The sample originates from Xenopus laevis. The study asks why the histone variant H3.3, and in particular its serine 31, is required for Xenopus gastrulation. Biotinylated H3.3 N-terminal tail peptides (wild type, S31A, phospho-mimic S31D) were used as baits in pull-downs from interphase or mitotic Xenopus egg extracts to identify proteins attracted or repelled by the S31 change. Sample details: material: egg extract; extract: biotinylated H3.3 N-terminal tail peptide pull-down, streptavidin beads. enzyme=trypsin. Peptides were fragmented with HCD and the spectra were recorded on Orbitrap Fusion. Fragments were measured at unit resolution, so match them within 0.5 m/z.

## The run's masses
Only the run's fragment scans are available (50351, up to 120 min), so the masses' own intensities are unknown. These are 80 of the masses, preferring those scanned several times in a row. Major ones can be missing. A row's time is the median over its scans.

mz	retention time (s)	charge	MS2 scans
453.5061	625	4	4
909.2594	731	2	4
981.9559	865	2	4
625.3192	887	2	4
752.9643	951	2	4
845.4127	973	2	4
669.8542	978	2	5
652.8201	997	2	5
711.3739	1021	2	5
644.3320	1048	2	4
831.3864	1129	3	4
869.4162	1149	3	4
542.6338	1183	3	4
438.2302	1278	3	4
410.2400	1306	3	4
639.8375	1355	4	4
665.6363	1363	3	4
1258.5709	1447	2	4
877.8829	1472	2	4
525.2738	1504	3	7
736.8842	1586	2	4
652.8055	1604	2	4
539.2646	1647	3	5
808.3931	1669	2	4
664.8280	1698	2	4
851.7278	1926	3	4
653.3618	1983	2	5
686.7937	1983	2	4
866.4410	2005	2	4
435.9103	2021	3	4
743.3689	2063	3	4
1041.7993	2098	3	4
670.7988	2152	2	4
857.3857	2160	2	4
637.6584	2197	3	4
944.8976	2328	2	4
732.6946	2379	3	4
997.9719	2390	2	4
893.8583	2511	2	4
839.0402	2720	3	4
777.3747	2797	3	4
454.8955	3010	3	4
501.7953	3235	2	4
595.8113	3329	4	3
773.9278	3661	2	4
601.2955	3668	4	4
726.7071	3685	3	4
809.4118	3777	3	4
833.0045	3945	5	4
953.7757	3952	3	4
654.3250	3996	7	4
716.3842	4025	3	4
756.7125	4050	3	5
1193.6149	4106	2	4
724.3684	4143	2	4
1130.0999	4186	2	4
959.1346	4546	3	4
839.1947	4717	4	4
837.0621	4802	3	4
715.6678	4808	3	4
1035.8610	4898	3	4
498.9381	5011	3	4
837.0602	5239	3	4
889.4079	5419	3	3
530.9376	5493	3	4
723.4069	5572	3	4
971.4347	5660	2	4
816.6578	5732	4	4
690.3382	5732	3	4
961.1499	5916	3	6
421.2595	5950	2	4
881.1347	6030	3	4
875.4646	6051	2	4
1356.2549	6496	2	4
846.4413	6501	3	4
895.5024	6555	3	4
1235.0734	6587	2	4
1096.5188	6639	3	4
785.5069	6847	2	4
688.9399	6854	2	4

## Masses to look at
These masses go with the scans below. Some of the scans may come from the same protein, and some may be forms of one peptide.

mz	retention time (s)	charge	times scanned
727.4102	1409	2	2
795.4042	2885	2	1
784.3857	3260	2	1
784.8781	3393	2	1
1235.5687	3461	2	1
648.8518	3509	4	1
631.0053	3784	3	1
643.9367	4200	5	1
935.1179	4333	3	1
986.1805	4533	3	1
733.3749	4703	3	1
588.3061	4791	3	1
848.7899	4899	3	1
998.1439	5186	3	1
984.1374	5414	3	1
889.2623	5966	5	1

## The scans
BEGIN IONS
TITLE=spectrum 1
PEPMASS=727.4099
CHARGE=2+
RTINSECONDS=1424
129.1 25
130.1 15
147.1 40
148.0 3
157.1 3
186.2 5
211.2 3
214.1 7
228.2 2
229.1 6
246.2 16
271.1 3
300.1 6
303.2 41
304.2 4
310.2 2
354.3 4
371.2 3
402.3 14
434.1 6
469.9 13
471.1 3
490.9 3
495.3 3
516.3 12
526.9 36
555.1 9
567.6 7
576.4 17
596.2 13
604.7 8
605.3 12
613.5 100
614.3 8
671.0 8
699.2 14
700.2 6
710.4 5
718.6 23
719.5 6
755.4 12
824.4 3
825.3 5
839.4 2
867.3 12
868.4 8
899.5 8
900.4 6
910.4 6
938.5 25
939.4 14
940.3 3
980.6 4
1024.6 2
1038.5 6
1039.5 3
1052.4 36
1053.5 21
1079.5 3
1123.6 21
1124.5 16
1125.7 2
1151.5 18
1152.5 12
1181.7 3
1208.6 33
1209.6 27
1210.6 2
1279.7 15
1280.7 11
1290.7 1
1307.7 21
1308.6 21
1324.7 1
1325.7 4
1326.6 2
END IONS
Top hit: LDAVRGSPAANVGVK
Match confidence: 0.99
What each peak is: 129.1 is y1-H2O | 147.1 is y1 | 211.2 is b2-H2O | 228.2 is y2-H2O | 246.2 is y2 | 300.1 is b3 | 303.2 is y3 | 371.2 is a4 | 402.3 is y4 | 469.9 is b10++ | 516.3 is y5 | 526.9 is b11++ | 576.4 is b12++ | 613.5 is y13++ | 671.0 is y14++ | 699.2 is b7 | 700.2 is b7 iso1 | 718.6 is precursor-H2O++ | 755.4 is y8 | 824.4 is y9-H2O | 867.3 is b9 | 868.4 is b9 iso1 | 899.5 is y10 | 910.4 is a10 | 938.5 is b10 | 939.4 is b10 iso1 | 1024.6 is a11 | 1038.5 is y11-NH3 | 1039.5 is y11-NH3 iso1 | 1052.4 is b11 | 1053.5 is b11 iso1 | 1123.6 is a12 | 1151.5 is b12 | 1152.5 is b12 iso1 | 1208.6 is b13 | 1209.6 is b13 iso1 | 1279.7 is a14 | 1290.7 is b14-NH3 | 1307.7 is b14 | 1308.6 is b14 iso1

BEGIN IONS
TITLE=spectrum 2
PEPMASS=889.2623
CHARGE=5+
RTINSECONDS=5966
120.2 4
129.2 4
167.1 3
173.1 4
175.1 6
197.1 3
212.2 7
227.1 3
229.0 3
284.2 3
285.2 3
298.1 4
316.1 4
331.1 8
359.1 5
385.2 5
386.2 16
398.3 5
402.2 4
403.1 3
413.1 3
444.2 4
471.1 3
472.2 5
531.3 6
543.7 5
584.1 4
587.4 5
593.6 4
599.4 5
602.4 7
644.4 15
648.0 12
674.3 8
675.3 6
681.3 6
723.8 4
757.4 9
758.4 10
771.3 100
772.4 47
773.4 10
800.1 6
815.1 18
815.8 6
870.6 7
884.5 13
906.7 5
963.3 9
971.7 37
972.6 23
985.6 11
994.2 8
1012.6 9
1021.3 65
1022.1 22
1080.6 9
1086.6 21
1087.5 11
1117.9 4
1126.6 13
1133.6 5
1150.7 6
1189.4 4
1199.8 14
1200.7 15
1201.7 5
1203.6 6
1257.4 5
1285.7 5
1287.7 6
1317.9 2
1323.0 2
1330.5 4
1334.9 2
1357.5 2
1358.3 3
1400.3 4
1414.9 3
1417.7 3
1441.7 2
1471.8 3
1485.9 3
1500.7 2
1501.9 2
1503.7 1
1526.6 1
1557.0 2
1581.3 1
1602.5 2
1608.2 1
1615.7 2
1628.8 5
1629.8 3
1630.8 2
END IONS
Top hit: LYDRLFLHKTPEDPSEVPGGFLSDLNTNSLTTIPSALVER
Match confidence: 0.99
What each peak is: 120.2 is F immonium | 175.1 is y1 | 331.1 is b5++ | 385.2 is y3-H2O | 386.2 is y7++ or y3-NH3 | 531.3 is b4-NH3 | 543.7 is y10++ | 587.4 is y5 | 644.4 is b10++ or b5-NH3 | 674.3 is y6 | 757.4 is b12++ | 771.3 is y7 | 772.4 is y7 iso1 | 815.1 is b13++ | 884.5 is y8 | 971.7 is b16++ | 985.6 is y9 | 1021.3 is b17++ | 1086.6 is y10 | 1087.5 is y10 iso1 | 1126.6 is b20++ | 1199.8 is y11 | 1287.7 is b10 | 1501.9 is y14 | 1615.7 is y15

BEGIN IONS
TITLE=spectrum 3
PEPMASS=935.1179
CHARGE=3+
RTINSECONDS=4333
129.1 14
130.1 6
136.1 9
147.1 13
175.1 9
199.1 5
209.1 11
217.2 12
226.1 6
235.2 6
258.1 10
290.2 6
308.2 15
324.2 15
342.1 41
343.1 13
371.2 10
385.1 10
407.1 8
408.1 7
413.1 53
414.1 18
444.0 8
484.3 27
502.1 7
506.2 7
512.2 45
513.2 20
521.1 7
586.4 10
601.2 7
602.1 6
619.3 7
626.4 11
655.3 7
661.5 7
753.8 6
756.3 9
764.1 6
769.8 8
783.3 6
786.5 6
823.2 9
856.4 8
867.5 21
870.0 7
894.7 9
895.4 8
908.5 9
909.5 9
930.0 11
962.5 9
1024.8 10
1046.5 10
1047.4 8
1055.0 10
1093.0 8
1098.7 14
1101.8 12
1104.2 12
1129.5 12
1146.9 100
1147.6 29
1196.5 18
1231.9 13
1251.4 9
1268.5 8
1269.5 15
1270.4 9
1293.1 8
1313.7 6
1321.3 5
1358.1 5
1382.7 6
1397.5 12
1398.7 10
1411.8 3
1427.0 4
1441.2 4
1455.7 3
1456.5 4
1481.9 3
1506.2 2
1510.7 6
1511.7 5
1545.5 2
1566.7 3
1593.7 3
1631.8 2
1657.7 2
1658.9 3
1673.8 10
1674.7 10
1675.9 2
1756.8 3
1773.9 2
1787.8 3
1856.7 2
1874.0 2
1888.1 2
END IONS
Top hit: GFHAVPFSSTVYIEQSDFREVMEK
Match confidence: 0.98
What each peak is: 129.1 is y1-H2O | 136.1 is Y immonium | 147.1 is y1 | 258.1 is y2-H2O | 342.1 is b3 | 407.1 is y3 | 413.1 is b4 | 414.1 is b4 iso1 | 506.2 is y4 | 512.2 is b5 | 513.2 is b5 iso1 | 756.3 is b7 | 1024.8 is y17++ | 1146.9 is y19++ | 1196.5 is y20++ | 1231.9 is y21++ | 1268.5 is y10 | 1397.5 is y11 | 1398.7 is y11 iso1 | 1510.7 is y12 | 1511.7 is y12 iso1 | 1673.8 is y13 | 1674.7 is y13 iso1 | 1874.0 is y15

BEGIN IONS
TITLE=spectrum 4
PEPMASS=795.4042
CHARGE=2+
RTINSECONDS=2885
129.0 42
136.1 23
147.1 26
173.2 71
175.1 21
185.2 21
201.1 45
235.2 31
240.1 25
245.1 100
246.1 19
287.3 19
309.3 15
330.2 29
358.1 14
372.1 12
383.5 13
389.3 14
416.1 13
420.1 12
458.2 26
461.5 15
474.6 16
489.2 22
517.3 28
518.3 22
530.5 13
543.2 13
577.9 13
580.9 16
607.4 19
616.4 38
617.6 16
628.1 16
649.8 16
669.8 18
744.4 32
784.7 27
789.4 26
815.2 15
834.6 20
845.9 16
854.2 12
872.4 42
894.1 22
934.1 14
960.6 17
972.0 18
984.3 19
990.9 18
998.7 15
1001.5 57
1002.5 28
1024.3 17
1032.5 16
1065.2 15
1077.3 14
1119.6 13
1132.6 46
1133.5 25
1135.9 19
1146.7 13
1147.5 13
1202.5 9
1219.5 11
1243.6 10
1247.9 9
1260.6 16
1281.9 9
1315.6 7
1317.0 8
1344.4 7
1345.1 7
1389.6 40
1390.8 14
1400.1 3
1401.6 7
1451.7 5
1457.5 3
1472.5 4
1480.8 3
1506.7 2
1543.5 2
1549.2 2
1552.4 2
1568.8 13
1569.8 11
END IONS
Top hit: TVEQMEQQVTQLR
Match confidence: 0.99
What each peak is: 173.2 is a2 | 175.1 is y1 | 201.1 is b2 | 330.2 is b3 | 416.1 is y3 | 458.2 is b4 | 517.3 is y4 | 616.4 is y5 | 617.6 is y5 iso1 | 744.4 is y6 | 872.4 is y7 | 1001.5 is y8 | 1002.5 is y8 iso1 | 1132.6 is y9 | 1133.5 is y9 iso1 | 1243.6 is y10-NH3 | 1260.6 is y10 | 1389.6 is y11

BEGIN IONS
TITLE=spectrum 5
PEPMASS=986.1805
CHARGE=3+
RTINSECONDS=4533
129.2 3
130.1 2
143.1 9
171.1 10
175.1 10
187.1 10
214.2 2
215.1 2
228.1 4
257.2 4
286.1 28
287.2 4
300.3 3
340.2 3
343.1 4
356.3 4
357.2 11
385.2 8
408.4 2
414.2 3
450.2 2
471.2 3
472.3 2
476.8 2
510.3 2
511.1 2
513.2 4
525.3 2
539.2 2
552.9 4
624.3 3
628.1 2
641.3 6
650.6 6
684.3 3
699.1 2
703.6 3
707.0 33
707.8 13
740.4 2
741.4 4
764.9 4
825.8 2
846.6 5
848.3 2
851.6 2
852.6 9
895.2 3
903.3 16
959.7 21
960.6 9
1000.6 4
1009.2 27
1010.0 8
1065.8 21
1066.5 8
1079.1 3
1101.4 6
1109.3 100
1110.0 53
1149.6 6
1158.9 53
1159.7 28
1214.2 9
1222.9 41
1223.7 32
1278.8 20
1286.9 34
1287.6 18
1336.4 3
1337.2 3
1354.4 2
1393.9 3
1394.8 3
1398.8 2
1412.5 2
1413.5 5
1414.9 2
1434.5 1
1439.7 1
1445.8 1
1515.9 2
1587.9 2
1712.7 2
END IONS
Top hit: GIDVQQVSLVINYDLPTNRENYIHR
Match confidence: 0.99
What each peak is: 143.1 is a2 | 171.1 is b2 | 175.1 is y1 | 286.1 is b3 | 357.2 is a4 | 385.2 is b4 | 513.2 is b5 | 624.3 is b6-NH3 | 641.3 is b6 | 650.6 is y10++ | 684.3 is y5-H2O | 740.4 is b7 | 903.3 is y14++ | 959.7 is y15++ | 1009.2 is y16++ | 1065.8 is y17++ | 1101.4 is y8 | 1109.3 is y18++ | 1149.6 is y19-H2O++ | 1158.9 is y19++ | 1222.9 is y20++ | 1286.9 is y21++ | 1336.4 is y22++ | 1393.9 is y23++ | 1394.8 is y11-H2O

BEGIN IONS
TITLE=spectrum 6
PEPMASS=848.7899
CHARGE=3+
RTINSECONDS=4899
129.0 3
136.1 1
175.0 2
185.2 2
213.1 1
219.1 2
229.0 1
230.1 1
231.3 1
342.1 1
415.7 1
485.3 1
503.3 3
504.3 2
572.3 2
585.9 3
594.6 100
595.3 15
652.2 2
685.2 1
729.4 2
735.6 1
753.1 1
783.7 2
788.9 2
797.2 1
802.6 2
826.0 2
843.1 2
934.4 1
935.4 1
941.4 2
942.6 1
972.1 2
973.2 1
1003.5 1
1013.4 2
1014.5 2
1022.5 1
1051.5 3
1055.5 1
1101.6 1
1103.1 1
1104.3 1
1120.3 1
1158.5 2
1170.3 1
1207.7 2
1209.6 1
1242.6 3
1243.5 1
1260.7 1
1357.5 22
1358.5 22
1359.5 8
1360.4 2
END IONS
Top hit: LVETGAVRDWDDPRLFTLTALR
Match confidence: 0.90
What each peak is: 594.6 is y10++ | 941.4 is b9 | 942.6 is b9 iso1 | 1051.5 is y18++ | 1242.6 is b11 | 1243.5 is b11 iso1 | 1357.5 is b12 | 1358.5 is b12 iso1

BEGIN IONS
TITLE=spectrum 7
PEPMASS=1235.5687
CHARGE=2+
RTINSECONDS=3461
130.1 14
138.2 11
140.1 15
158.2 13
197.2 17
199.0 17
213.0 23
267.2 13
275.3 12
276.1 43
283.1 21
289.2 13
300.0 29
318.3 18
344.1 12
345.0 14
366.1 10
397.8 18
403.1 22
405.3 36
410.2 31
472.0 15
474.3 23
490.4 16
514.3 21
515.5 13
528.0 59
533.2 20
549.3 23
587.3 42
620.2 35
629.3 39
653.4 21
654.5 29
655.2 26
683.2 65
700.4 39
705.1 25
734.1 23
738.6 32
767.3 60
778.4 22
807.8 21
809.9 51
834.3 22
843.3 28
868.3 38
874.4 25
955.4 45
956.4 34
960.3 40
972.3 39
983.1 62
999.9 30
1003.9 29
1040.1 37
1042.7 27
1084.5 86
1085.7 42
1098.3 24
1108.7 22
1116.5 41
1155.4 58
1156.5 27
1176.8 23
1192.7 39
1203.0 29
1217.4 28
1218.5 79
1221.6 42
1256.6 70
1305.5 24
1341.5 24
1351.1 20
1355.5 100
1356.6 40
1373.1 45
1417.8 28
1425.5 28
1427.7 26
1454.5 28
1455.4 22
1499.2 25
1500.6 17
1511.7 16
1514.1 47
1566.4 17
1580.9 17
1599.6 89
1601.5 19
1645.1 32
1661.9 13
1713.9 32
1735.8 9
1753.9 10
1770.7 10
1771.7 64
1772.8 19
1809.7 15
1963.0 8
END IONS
Top hit: AADSQNIGDSGVVTAESTFSQETR
Match confidence: 0.99
What each peak is: 276.1 is y2 | 345.0 is b4 | 405.3 is y3 | 533.2 is y4 | 587.3 is b6 | 620.2 is y5 | 683.2 is b7-NH3 | 700.4 is b7 | 767.3 is y6 | 868.3 is y7 | 955.4 is y8 | 956.4 is y8 iso1 | 999.9 is y19++ | 1084.5 is y9 | 1085.7 is y9 iso1 | 1155.4 is y10 | 1156.5 is y10 iso1 | 1256.6 is y11 | 1355.5 is y12 | 1356.6 is y12 iso1 | 1454.5 is y13 | 1455.4 is y13 iso1 | 1511.7 is y14 | 1713.9 is y16 | 1770.7 is y17

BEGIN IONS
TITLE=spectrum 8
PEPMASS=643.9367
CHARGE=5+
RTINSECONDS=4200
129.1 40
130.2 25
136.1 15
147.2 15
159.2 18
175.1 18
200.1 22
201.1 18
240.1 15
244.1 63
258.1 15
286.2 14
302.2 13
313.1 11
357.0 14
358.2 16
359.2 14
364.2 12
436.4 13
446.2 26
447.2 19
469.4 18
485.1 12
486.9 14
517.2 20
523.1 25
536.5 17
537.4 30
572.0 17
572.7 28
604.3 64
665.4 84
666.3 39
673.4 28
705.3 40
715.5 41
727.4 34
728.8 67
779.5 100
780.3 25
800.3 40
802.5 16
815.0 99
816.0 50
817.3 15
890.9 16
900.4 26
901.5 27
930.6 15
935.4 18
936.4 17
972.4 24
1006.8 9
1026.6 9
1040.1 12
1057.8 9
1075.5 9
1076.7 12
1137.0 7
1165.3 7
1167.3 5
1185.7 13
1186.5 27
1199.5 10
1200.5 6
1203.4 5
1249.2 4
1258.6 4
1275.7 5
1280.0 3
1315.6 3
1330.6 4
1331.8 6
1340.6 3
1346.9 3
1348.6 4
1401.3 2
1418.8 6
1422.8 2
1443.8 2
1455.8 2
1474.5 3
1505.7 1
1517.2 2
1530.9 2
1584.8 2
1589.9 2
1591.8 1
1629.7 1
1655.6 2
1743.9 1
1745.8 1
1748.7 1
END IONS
Top hit: YERELMLHAADVEALQAAKEQLTSASAIR as its M+1 isotope
Match confidence: 0.98
What each peak is: 136.1 is Y immonium | 147.2 is b2++ | 175.1 is y1 | 446.2 is y4 | 517.2 is y5 | 572.7 is b9++ | 604.3 is y6 | 665.4 is b11++ | 673.4 is y13++ or b5-H2O | 705.3 is y7 | 779.5 is b13++ | 815.0 is b14++ | 900.4 is b24+++ | 935.4 is b7 or b16++ | 1006.8 is b18++ | 1075.5 is y10 | 1185.7 is y11-H2O | 1186.5 is y11-NH3 or a10 | 1199.5 is b21++ | 1203.4 is y11 | 1340.6 is b24-H2O++ | 1517.2 is y28-H2O++

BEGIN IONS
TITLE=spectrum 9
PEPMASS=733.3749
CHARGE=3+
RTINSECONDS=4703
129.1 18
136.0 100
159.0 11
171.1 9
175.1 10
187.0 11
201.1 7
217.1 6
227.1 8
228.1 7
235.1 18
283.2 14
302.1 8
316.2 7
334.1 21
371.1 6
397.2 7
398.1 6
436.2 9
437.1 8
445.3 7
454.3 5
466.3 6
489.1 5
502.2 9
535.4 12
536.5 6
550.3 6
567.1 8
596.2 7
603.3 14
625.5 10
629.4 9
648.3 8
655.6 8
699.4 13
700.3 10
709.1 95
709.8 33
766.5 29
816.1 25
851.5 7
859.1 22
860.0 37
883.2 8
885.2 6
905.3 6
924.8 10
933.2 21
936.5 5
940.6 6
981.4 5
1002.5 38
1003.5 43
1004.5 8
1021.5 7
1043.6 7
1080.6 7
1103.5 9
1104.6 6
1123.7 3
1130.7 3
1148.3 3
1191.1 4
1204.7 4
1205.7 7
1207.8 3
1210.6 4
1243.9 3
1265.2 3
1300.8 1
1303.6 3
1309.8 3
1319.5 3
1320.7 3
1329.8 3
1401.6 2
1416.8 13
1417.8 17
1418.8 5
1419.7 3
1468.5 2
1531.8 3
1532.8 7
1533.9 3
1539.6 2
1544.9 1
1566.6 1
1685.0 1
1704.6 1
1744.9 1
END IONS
Top hit: LGYFSVDPDTTPEKIVFNR
Match confidence: 0.99
What each peak is: 136.0 is Y immonium | 171.1 is b2 | 175.1 is y1 | 316.2 is b3-H2O | 334.1 is b3 | 436.2 is y3 | 502.2 is y8++ | 535.4 is y4 | 550.3 is b5-H2O | 603.3 is y10++ | 648.3 is y5 | 709.1 is y12++ | 766.5 is y13++ | 816.1 is y14++ | 933.2 is y16++ | 1002.5 is y8 | 1003.5 is b18-H2O++ | 1103.5 is y9 | 1104.6 is y9 iso1 | 1204.7 is y10 | 1319.5 is y11 | 1416.8 is y12 | 1531.8 is y13 | 1532.8 is b14-H2O | 1533.9 is b14-H2O iso1 | 1744.9 is b16-H2O

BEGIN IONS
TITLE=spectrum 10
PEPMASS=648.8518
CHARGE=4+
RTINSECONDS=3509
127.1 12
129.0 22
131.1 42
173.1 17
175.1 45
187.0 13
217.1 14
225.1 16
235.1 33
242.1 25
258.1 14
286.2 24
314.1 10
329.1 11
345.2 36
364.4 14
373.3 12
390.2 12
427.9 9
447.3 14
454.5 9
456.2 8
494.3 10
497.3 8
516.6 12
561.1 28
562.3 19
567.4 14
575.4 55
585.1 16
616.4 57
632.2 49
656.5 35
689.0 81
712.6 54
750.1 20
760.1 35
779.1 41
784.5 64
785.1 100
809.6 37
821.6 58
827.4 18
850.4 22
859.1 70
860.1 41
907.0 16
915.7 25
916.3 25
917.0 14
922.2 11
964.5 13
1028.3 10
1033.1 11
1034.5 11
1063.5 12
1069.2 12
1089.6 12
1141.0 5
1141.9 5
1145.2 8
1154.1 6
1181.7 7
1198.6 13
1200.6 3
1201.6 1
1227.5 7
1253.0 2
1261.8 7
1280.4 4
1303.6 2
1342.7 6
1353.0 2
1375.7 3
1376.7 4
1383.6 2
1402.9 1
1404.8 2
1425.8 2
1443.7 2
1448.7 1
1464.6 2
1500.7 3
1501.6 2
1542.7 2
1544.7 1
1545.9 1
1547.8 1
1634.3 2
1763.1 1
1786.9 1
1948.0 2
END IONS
Top hit: LQSEAPHIVVGTPGRVFDMLNRR
Match confidence: 0.98
What each peak is: 175.1 is y1 | 225.1 is b2-NH3 | 242.1 is b2 | 314.1 is y2-NH3 or b6++ | 329.1 is b3 | 345.2 is y5++ | 454.5 is y11+++ | 632.2 is y10++ | 656.5 is y17+++ or b13-H2O++ | 689.0 is y18+++ | 712.6 is y19+++ | 760.1 is y13++ | 784.5 is y21+++ | 809.6 is y14++ | 821.6 is b16++ | 827.4 is y22+++ | 850.4 is y15-NH3++ or y15-H2O++ | 859.1 is y15++ | 915.7 is y16++ | 1200.6 is b22-H2O++ | 1342.7 is y11-H2O | 1500.7 is y13-H2O | 1501.6 is y13-H2O iso1 | 1542.7 is b15

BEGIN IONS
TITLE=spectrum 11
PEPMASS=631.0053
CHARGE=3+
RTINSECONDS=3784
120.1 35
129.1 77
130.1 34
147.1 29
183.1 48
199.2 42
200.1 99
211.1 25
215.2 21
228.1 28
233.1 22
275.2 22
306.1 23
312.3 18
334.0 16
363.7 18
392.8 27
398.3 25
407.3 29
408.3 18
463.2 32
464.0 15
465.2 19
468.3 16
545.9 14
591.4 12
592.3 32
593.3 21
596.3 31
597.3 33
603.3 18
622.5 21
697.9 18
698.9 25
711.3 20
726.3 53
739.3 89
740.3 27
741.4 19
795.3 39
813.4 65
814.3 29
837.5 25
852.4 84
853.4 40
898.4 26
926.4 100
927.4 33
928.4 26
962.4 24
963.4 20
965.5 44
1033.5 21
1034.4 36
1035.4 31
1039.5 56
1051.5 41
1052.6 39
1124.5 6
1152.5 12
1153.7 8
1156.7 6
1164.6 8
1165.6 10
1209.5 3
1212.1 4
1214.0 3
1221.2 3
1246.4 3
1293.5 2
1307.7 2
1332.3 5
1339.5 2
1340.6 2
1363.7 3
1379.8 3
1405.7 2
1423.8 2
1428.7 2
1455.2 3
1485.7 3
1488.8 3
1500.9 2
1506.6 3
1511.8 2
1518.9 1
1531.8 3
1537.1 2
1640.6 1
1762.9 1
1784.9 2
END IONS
Top hit: DRPVEESLLLFEGMKK
Match confidence: 0.99
What each peak is: 120.1 is F immonium | 129.1 is y1-H2O | 147.1 is y1 | 275.2 is y2 | 363.7 is b6++ | 398.3 is b7-H2O++ | 407.3 is b7++ | 463.2 is y4 | 468.3 is b4 | 592.3 is y5 | 597.3 is b5 | 726.3 is b6 | 739.3 is y6 | 740.3 is y6 iso1 | 795.3 is b7-H2O | 813.4 is b7 | 814.3 is b7 iso1 | 852.4 is y7 | 853.4 is y7 iso1 | 926.4 is b8 | 927.4 is b8 iso1 | 965.5 is y8 | 1039.5 is b9 | 1152.5 is b10 | 1153.7 is b10 iso1 | 1165.6 is y10 | 1423.8 is y12 | 1428.7 is b12 | 1485.7 is b13

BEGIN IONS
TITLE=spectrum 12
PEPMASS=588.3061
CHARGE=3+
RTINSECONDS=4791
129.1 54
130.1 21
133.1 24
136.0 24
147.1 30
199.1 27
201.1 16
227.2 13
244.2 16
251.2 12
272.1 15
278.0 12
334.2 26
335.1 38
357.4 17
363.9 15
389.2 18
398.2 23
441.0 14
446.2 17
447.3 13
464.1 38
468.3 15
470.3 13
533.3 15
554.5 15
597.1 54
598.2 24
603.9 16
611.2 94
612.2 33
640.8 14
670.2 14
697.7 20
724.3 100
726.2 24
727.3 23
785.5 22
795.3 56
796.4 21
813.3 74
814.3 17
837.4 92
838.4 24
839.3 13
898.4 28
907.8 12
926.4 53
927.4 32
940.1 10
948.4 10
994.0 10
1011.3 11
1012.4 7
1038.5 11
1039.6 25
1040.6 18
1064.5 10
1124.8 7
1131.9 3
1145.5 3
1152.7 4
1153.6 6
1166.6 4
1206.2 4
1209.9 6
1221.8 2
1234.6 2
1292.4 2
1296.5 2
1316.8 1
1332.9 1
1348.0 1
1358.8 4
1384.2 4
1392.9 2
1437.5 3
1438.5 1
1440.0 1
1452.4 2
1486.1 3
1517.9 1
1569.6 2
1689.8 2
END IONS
Compared with scan 11, this peptide measures about 128.10 Da lighter. The peaks in common include that scan's b5, b6, b6++, b7, b8, b9, b10 and y1. Moved by the same mass: scan 11's y4 to 335.1 (y3 here), y5 to 464.1 (y4 here), y6 to 611.2 (y5 here), y7 to 724.3 (y6 here), y8 to 837.4 (y7 here).
Top hit: DRPVEESLLLFEGMK
Match confidence: 0.99
What each peak is: 129.1 is y1-H2O | 147.1 is y1 | 272.1 is b2 | 278.0 is y2 | 335.1 is y3 | 363.9 is b6++ | 398.2 is b7-H2O++ | 446.2 is y4-H2O | 464.1 is y4 | 468.3 is b4 | 597.1 is b5 | 598.2 is b5 iso1 | 611.2 is y5 | 612.2 is y5 iso1 | 697.7 is y12++ | 724.3 is y6 | 726.2 is b6 | 795.3 is b7-H2O | 796.4 is b7-H2O iso1 | 813.3 is b7 | 814.3 is b7 iso1 | 837.4 is y7 | 838.4 is y7 iso1 | 926.4 is b8 | 927.4 is b8 iso1 | 1039.6 is b9 | 1040.6 is b9 iso1 | 1152.7 is b10 | 1166.6 is y10

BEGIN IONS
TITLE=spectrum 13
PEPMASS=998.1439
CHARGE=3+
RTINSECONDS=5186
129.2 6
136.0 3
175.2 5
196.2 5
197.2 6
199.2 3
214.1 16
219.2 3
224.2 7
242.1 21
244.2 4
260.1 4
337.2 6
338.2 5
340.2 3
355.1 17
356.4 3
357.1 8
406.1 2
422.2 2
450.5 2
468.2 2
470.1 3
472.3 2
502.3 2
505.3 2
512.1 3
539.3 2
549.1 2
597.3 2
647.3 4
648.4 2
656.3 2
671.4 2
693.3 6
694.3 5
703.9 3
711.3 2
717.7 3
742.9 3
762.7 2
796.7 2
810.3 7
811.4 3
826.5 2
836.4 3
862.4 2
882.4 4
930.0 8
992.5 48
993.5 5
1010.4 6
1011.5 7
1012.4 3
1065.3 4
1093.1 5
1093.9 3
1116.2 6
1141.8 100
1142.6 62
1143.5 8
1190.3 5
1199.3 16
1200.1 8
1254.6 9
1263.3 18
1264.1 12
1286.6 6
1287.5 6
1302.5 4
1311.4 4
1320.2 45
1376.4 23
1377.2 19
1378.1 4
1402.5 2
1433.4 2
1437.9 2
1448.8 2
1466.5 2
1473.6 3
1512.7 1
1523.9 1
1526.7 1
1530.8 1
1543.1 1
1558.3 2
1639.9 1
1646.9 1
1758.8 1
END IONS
Top hit: QLIIQDPYYGRDEDFETVYQQCIR
Match confidence: 0.99
What each peak is: 136.0 is Y immonium | 175.2 is y1 | 196.2 is y3++ | 214.1 is a2 | 224.2 is b2-H2O | 242.1 is b2 | 260.1 is y4++ | 337.2 is b3-H2O | 355.1 is b3 | 468.2 is b4 | 502.3 is y4-NH3 | 647.3 is y5 | 693.3 is b6-H2O | 711.3 is b6 | 810.3 is y6 | 811.4 is y6 iso1 | 930.0 is y15++ | 1010.4 is y8 | 1011.5 is y16++ | 1093.1 is y17++ | 1141.8 is y18++ | 1199.3 is y19++ | 1263.3 is y20++ | 1286.6 is y10 | 1376.4 is y22++

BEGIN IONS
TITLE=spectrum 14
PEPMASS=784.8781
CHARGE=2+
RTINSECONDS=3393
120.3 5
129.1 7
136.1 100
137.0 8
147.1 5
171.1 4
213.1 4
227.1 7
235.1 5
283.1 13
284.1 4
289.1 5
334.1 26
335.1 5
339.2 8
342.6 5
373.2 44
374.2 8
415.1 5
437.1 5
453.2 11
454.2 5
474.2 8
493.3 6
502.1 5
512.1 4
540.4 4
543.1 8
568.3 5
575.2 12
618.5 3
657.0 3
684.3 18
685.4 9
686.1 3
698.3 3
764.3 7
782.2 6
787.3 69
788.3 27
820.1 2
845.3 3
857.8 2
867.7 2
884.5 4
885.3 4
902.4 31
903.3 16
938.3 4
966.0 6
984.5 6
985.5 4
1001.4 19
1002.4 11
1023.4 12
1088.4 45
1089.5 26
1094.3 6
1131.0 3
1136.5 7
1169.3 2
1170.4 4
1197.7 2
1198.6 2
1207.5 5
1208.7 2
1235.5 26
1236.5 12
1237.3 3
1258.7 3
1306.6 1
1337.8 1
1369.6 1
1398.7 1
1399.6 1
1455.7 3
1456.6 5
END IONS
Compared with scan 9, the neutral mass is about 629.36 Da lighter. Shared peaks include scan 9's b2 and b3. Shifted by that mass: that scan's y8 to 373.2 (y3 here), y9 to 474.2 (y4 here), y10 to 575.2 (y5 here), y12 to 787.3 (y7 here), y13 to 902.4 (y8 here).
Top hit: LGYFSVDPDTTPEK
Match confidence: 0.99
What each peak is: 129.1 is y1-H2O | 136.1 is Y immonium | 147.1 is y1 | 171.1 is b2 | 334.1 is b3 | 373.2 is y3 | 374.2 is y3 iso1 | 453.2 is a4 | 474.2 is y4 | 568.3 is b5 | 575.2 is y5 | 764.3 is b7-H2O | 787.3 is y7 | 788.3 is y7 iso1 | 884.5 is y8-H2O | 885.3 is y8-NH3 | 902.4 is y8 | 903.3 is y8 iso1 | 984.5 is y9-NH3 | 985.5 is y9-NH3 iso1 | 1001.4 is y9 | 1002.4 is y9 iso1 | 1088.4 is y10 | 1089.5 is y10 iso1 | 1235.5 is y11 | 1236.5 is y11 iso1 | 1455.7 is y13

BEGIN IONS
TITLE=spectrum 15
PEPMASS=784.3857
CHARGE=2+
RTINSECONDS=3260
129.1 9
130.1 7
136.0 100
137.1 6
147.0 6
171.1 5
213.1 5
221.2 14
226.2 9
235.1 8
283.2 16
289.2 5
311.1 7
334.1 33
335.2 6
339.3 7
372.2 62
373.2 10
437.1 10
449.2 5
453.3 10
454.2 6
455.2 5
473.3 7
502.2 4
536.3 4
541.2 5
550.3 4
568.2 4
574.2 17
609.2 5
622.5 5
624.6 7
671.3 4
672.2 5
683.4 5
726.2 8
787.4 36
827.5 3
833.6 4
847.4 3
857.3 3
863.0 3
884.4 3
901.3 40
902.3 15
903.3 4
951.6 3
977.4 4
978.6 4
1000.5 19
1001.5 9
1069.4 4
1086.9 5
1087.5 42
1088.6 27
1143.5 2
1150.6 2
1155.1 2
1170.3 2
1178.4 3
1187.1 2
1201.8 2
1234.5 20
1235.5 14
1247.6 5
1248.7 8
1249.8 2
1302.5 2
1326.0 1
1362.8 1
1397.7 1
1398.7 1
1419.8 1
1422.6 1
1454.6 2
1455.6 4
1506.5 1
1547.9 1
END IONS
Top hit: LGYFSVDPDTTPQK
Match confidence: 0.99
What each peak is: 129.1 is y1-H2O | 136.0 is Y immonium | 147.0 is y1 | 171.1 is b2 | 334.1 is b3 | 372.2 is y3 | 373.2 is y3 iso1 | 453.3 is a4 | 473.3 is y4 | 550.3 is b5-H2O | 568.2 is b5 | 574.2 is y5 | 671.3 is y6-H2O | 672.2 is y6-NH3 | 884.4 is y8-NH3 | 901.3 is y8 | 902.3 is y8 iso1 | 977.4 is b9-NH3 | 1000.5 is y9 | 1001.5 is y9 iso1 | 1069.4 is y10-H2O | 1087.5 is y10 | 1088.6 is y10 iso1 | 1178.4 is b11-H2O | 1234.5 is y11 | 1235.5 is y11 iso1 | 1454.6 is y13

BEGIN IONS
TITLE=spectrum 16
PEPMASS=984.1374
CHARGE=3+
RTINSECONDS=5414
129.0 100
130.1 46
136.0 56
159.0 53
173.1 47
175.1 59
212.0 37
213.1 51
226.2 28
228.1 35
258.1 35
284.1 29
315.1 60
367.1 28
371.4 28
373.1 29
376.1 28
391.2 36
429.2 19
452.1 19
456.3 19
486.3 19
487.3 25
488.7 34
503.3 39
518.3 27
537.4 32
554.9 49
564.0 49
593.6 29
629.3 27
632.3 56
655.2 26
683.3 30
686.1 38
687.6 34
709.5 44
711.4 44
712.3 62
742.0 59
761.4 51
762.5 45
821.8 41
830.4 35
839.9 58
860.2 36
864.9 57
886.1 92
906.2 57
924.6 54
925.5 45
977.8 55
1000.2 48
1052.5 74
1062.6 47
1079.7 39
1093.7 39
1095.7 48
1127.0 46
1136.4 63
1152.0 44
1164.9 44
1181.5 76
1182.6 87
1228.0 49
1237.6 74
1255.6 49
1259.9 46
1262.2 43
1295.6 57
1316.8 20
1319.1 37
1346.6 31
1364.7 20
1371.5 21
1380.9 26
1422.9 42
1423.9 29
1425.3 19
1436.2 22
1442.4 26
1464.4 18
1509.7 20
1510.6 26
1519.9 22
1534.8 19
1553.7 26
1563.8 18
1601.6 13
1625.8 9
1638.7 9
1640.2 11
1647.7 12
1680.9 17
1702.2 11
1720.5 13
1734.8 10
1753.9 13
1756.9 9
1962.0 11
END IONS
Top hit: TGRPGIEPNEGFWSQLEQYEESLQR
Match confidence: 0.99
What each peak is: 136.0 is Y immonium | 175.1 is y1 | 315.1 is b3 | 452.1 is b5-NH3 | 486.3 is y4-NH3 | 503.3 is y4 | 554.9 is b11++ | 632.3 is y5 | 711.4 is b7 | 761.4 is y6 | 924.6 is y7 | 1052.5 is y8 | 1095.7 is b19++ | 1181.5 is y9 | 1255.6 is b12 | 1425.3 is y24++ | 1509.7 is y12 | 1510.6 is b14-H2O | 1638.7 is b15-H2O

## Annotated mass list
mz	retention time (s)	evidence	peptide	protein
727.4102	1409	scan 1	LDAVRGSPAANVGVK	TTR of Bos taurus, a contaminant
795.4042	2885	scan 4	TVEQMEQQVTQLR	tpr
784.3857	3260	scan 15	LGYFSVDPDTTPQK	a variant or close relative of Glutamine--tRNA ligase (A0A974HMJ7)
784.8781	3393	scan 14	LGYFSVDPDTTPEK	Glutamine--tRNA ligase (A0A974HMJ7)
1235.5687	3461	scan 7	AADSQNIGDSGVVTAESTFSQETR	tpr
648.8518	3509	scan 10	LQSEAPHIVVGTPGRVFDMLNRR	eif4a1.L
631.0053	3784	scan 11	DRPVEESLLLFEGMKK	Glutamine--tRNA ligase (A0A974HMJ7)
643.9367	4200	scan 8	YERELMLHAADVEALQAAKEQLTSASAIR as its M+1 isotope	a variant or close relative of tpr
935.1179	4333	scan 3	GFHAVPFSSTVYIEQSDFREVMEK	a variant or close relative of Glutamine--tRNA ligase (A0A974HMJ7)
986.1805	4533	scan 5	GIDVQQVSLVINYDLPTNRENYIHR	eif4a1.L
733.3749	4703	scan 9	LGYFSVDPDTTPEKIVFNR	a variant or close relative of Glutamine--tRNA ligase (A0A974HMJ7)
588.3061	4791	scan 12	DRPVEESLLLFEGMK	Glutamine--tRNA ligase (A0A974HMJ7)
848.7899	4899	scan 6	LVETGAVRDWDDPRLFTLTALR	Glutamine--tRNA ligase (A0A974HMJ7)
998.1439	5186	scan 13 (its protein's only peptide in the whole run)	QLIIQDPYYGRDEDFETVYQQCIR	acp1.S (rests on one peptide)
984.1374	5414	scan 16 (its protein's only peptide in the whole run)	TGRPGIEPNEGFWSQLEQYEESLQR	dusp28.L (rests on one peptide)
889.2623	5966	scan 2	LYDRLFLHKTPEDPSEVPGGFLSDLNTNSLTTIPSALVER	Glutamine--tRNA ligase (A0A974HMJ7)

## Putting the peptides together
- Scans 2, 3, 6, 9, 11, 12, 14 and 15: 8 peptides of Glutamine--tRNA ligase (XELAEV_18025932mg, A0A974HMJ7) or of its close relatives.
- Scans 4, 7 and 8: 3 peptides of Nucleoprotein TPR (tpr, Q5EE04) or of its close relatives.
- Scans 5 and 10: 2 peptides of RNA helicase (eif4a1.L, Q6NU02). These scans cover residues 147-169 and 335-359 of its 406 residues.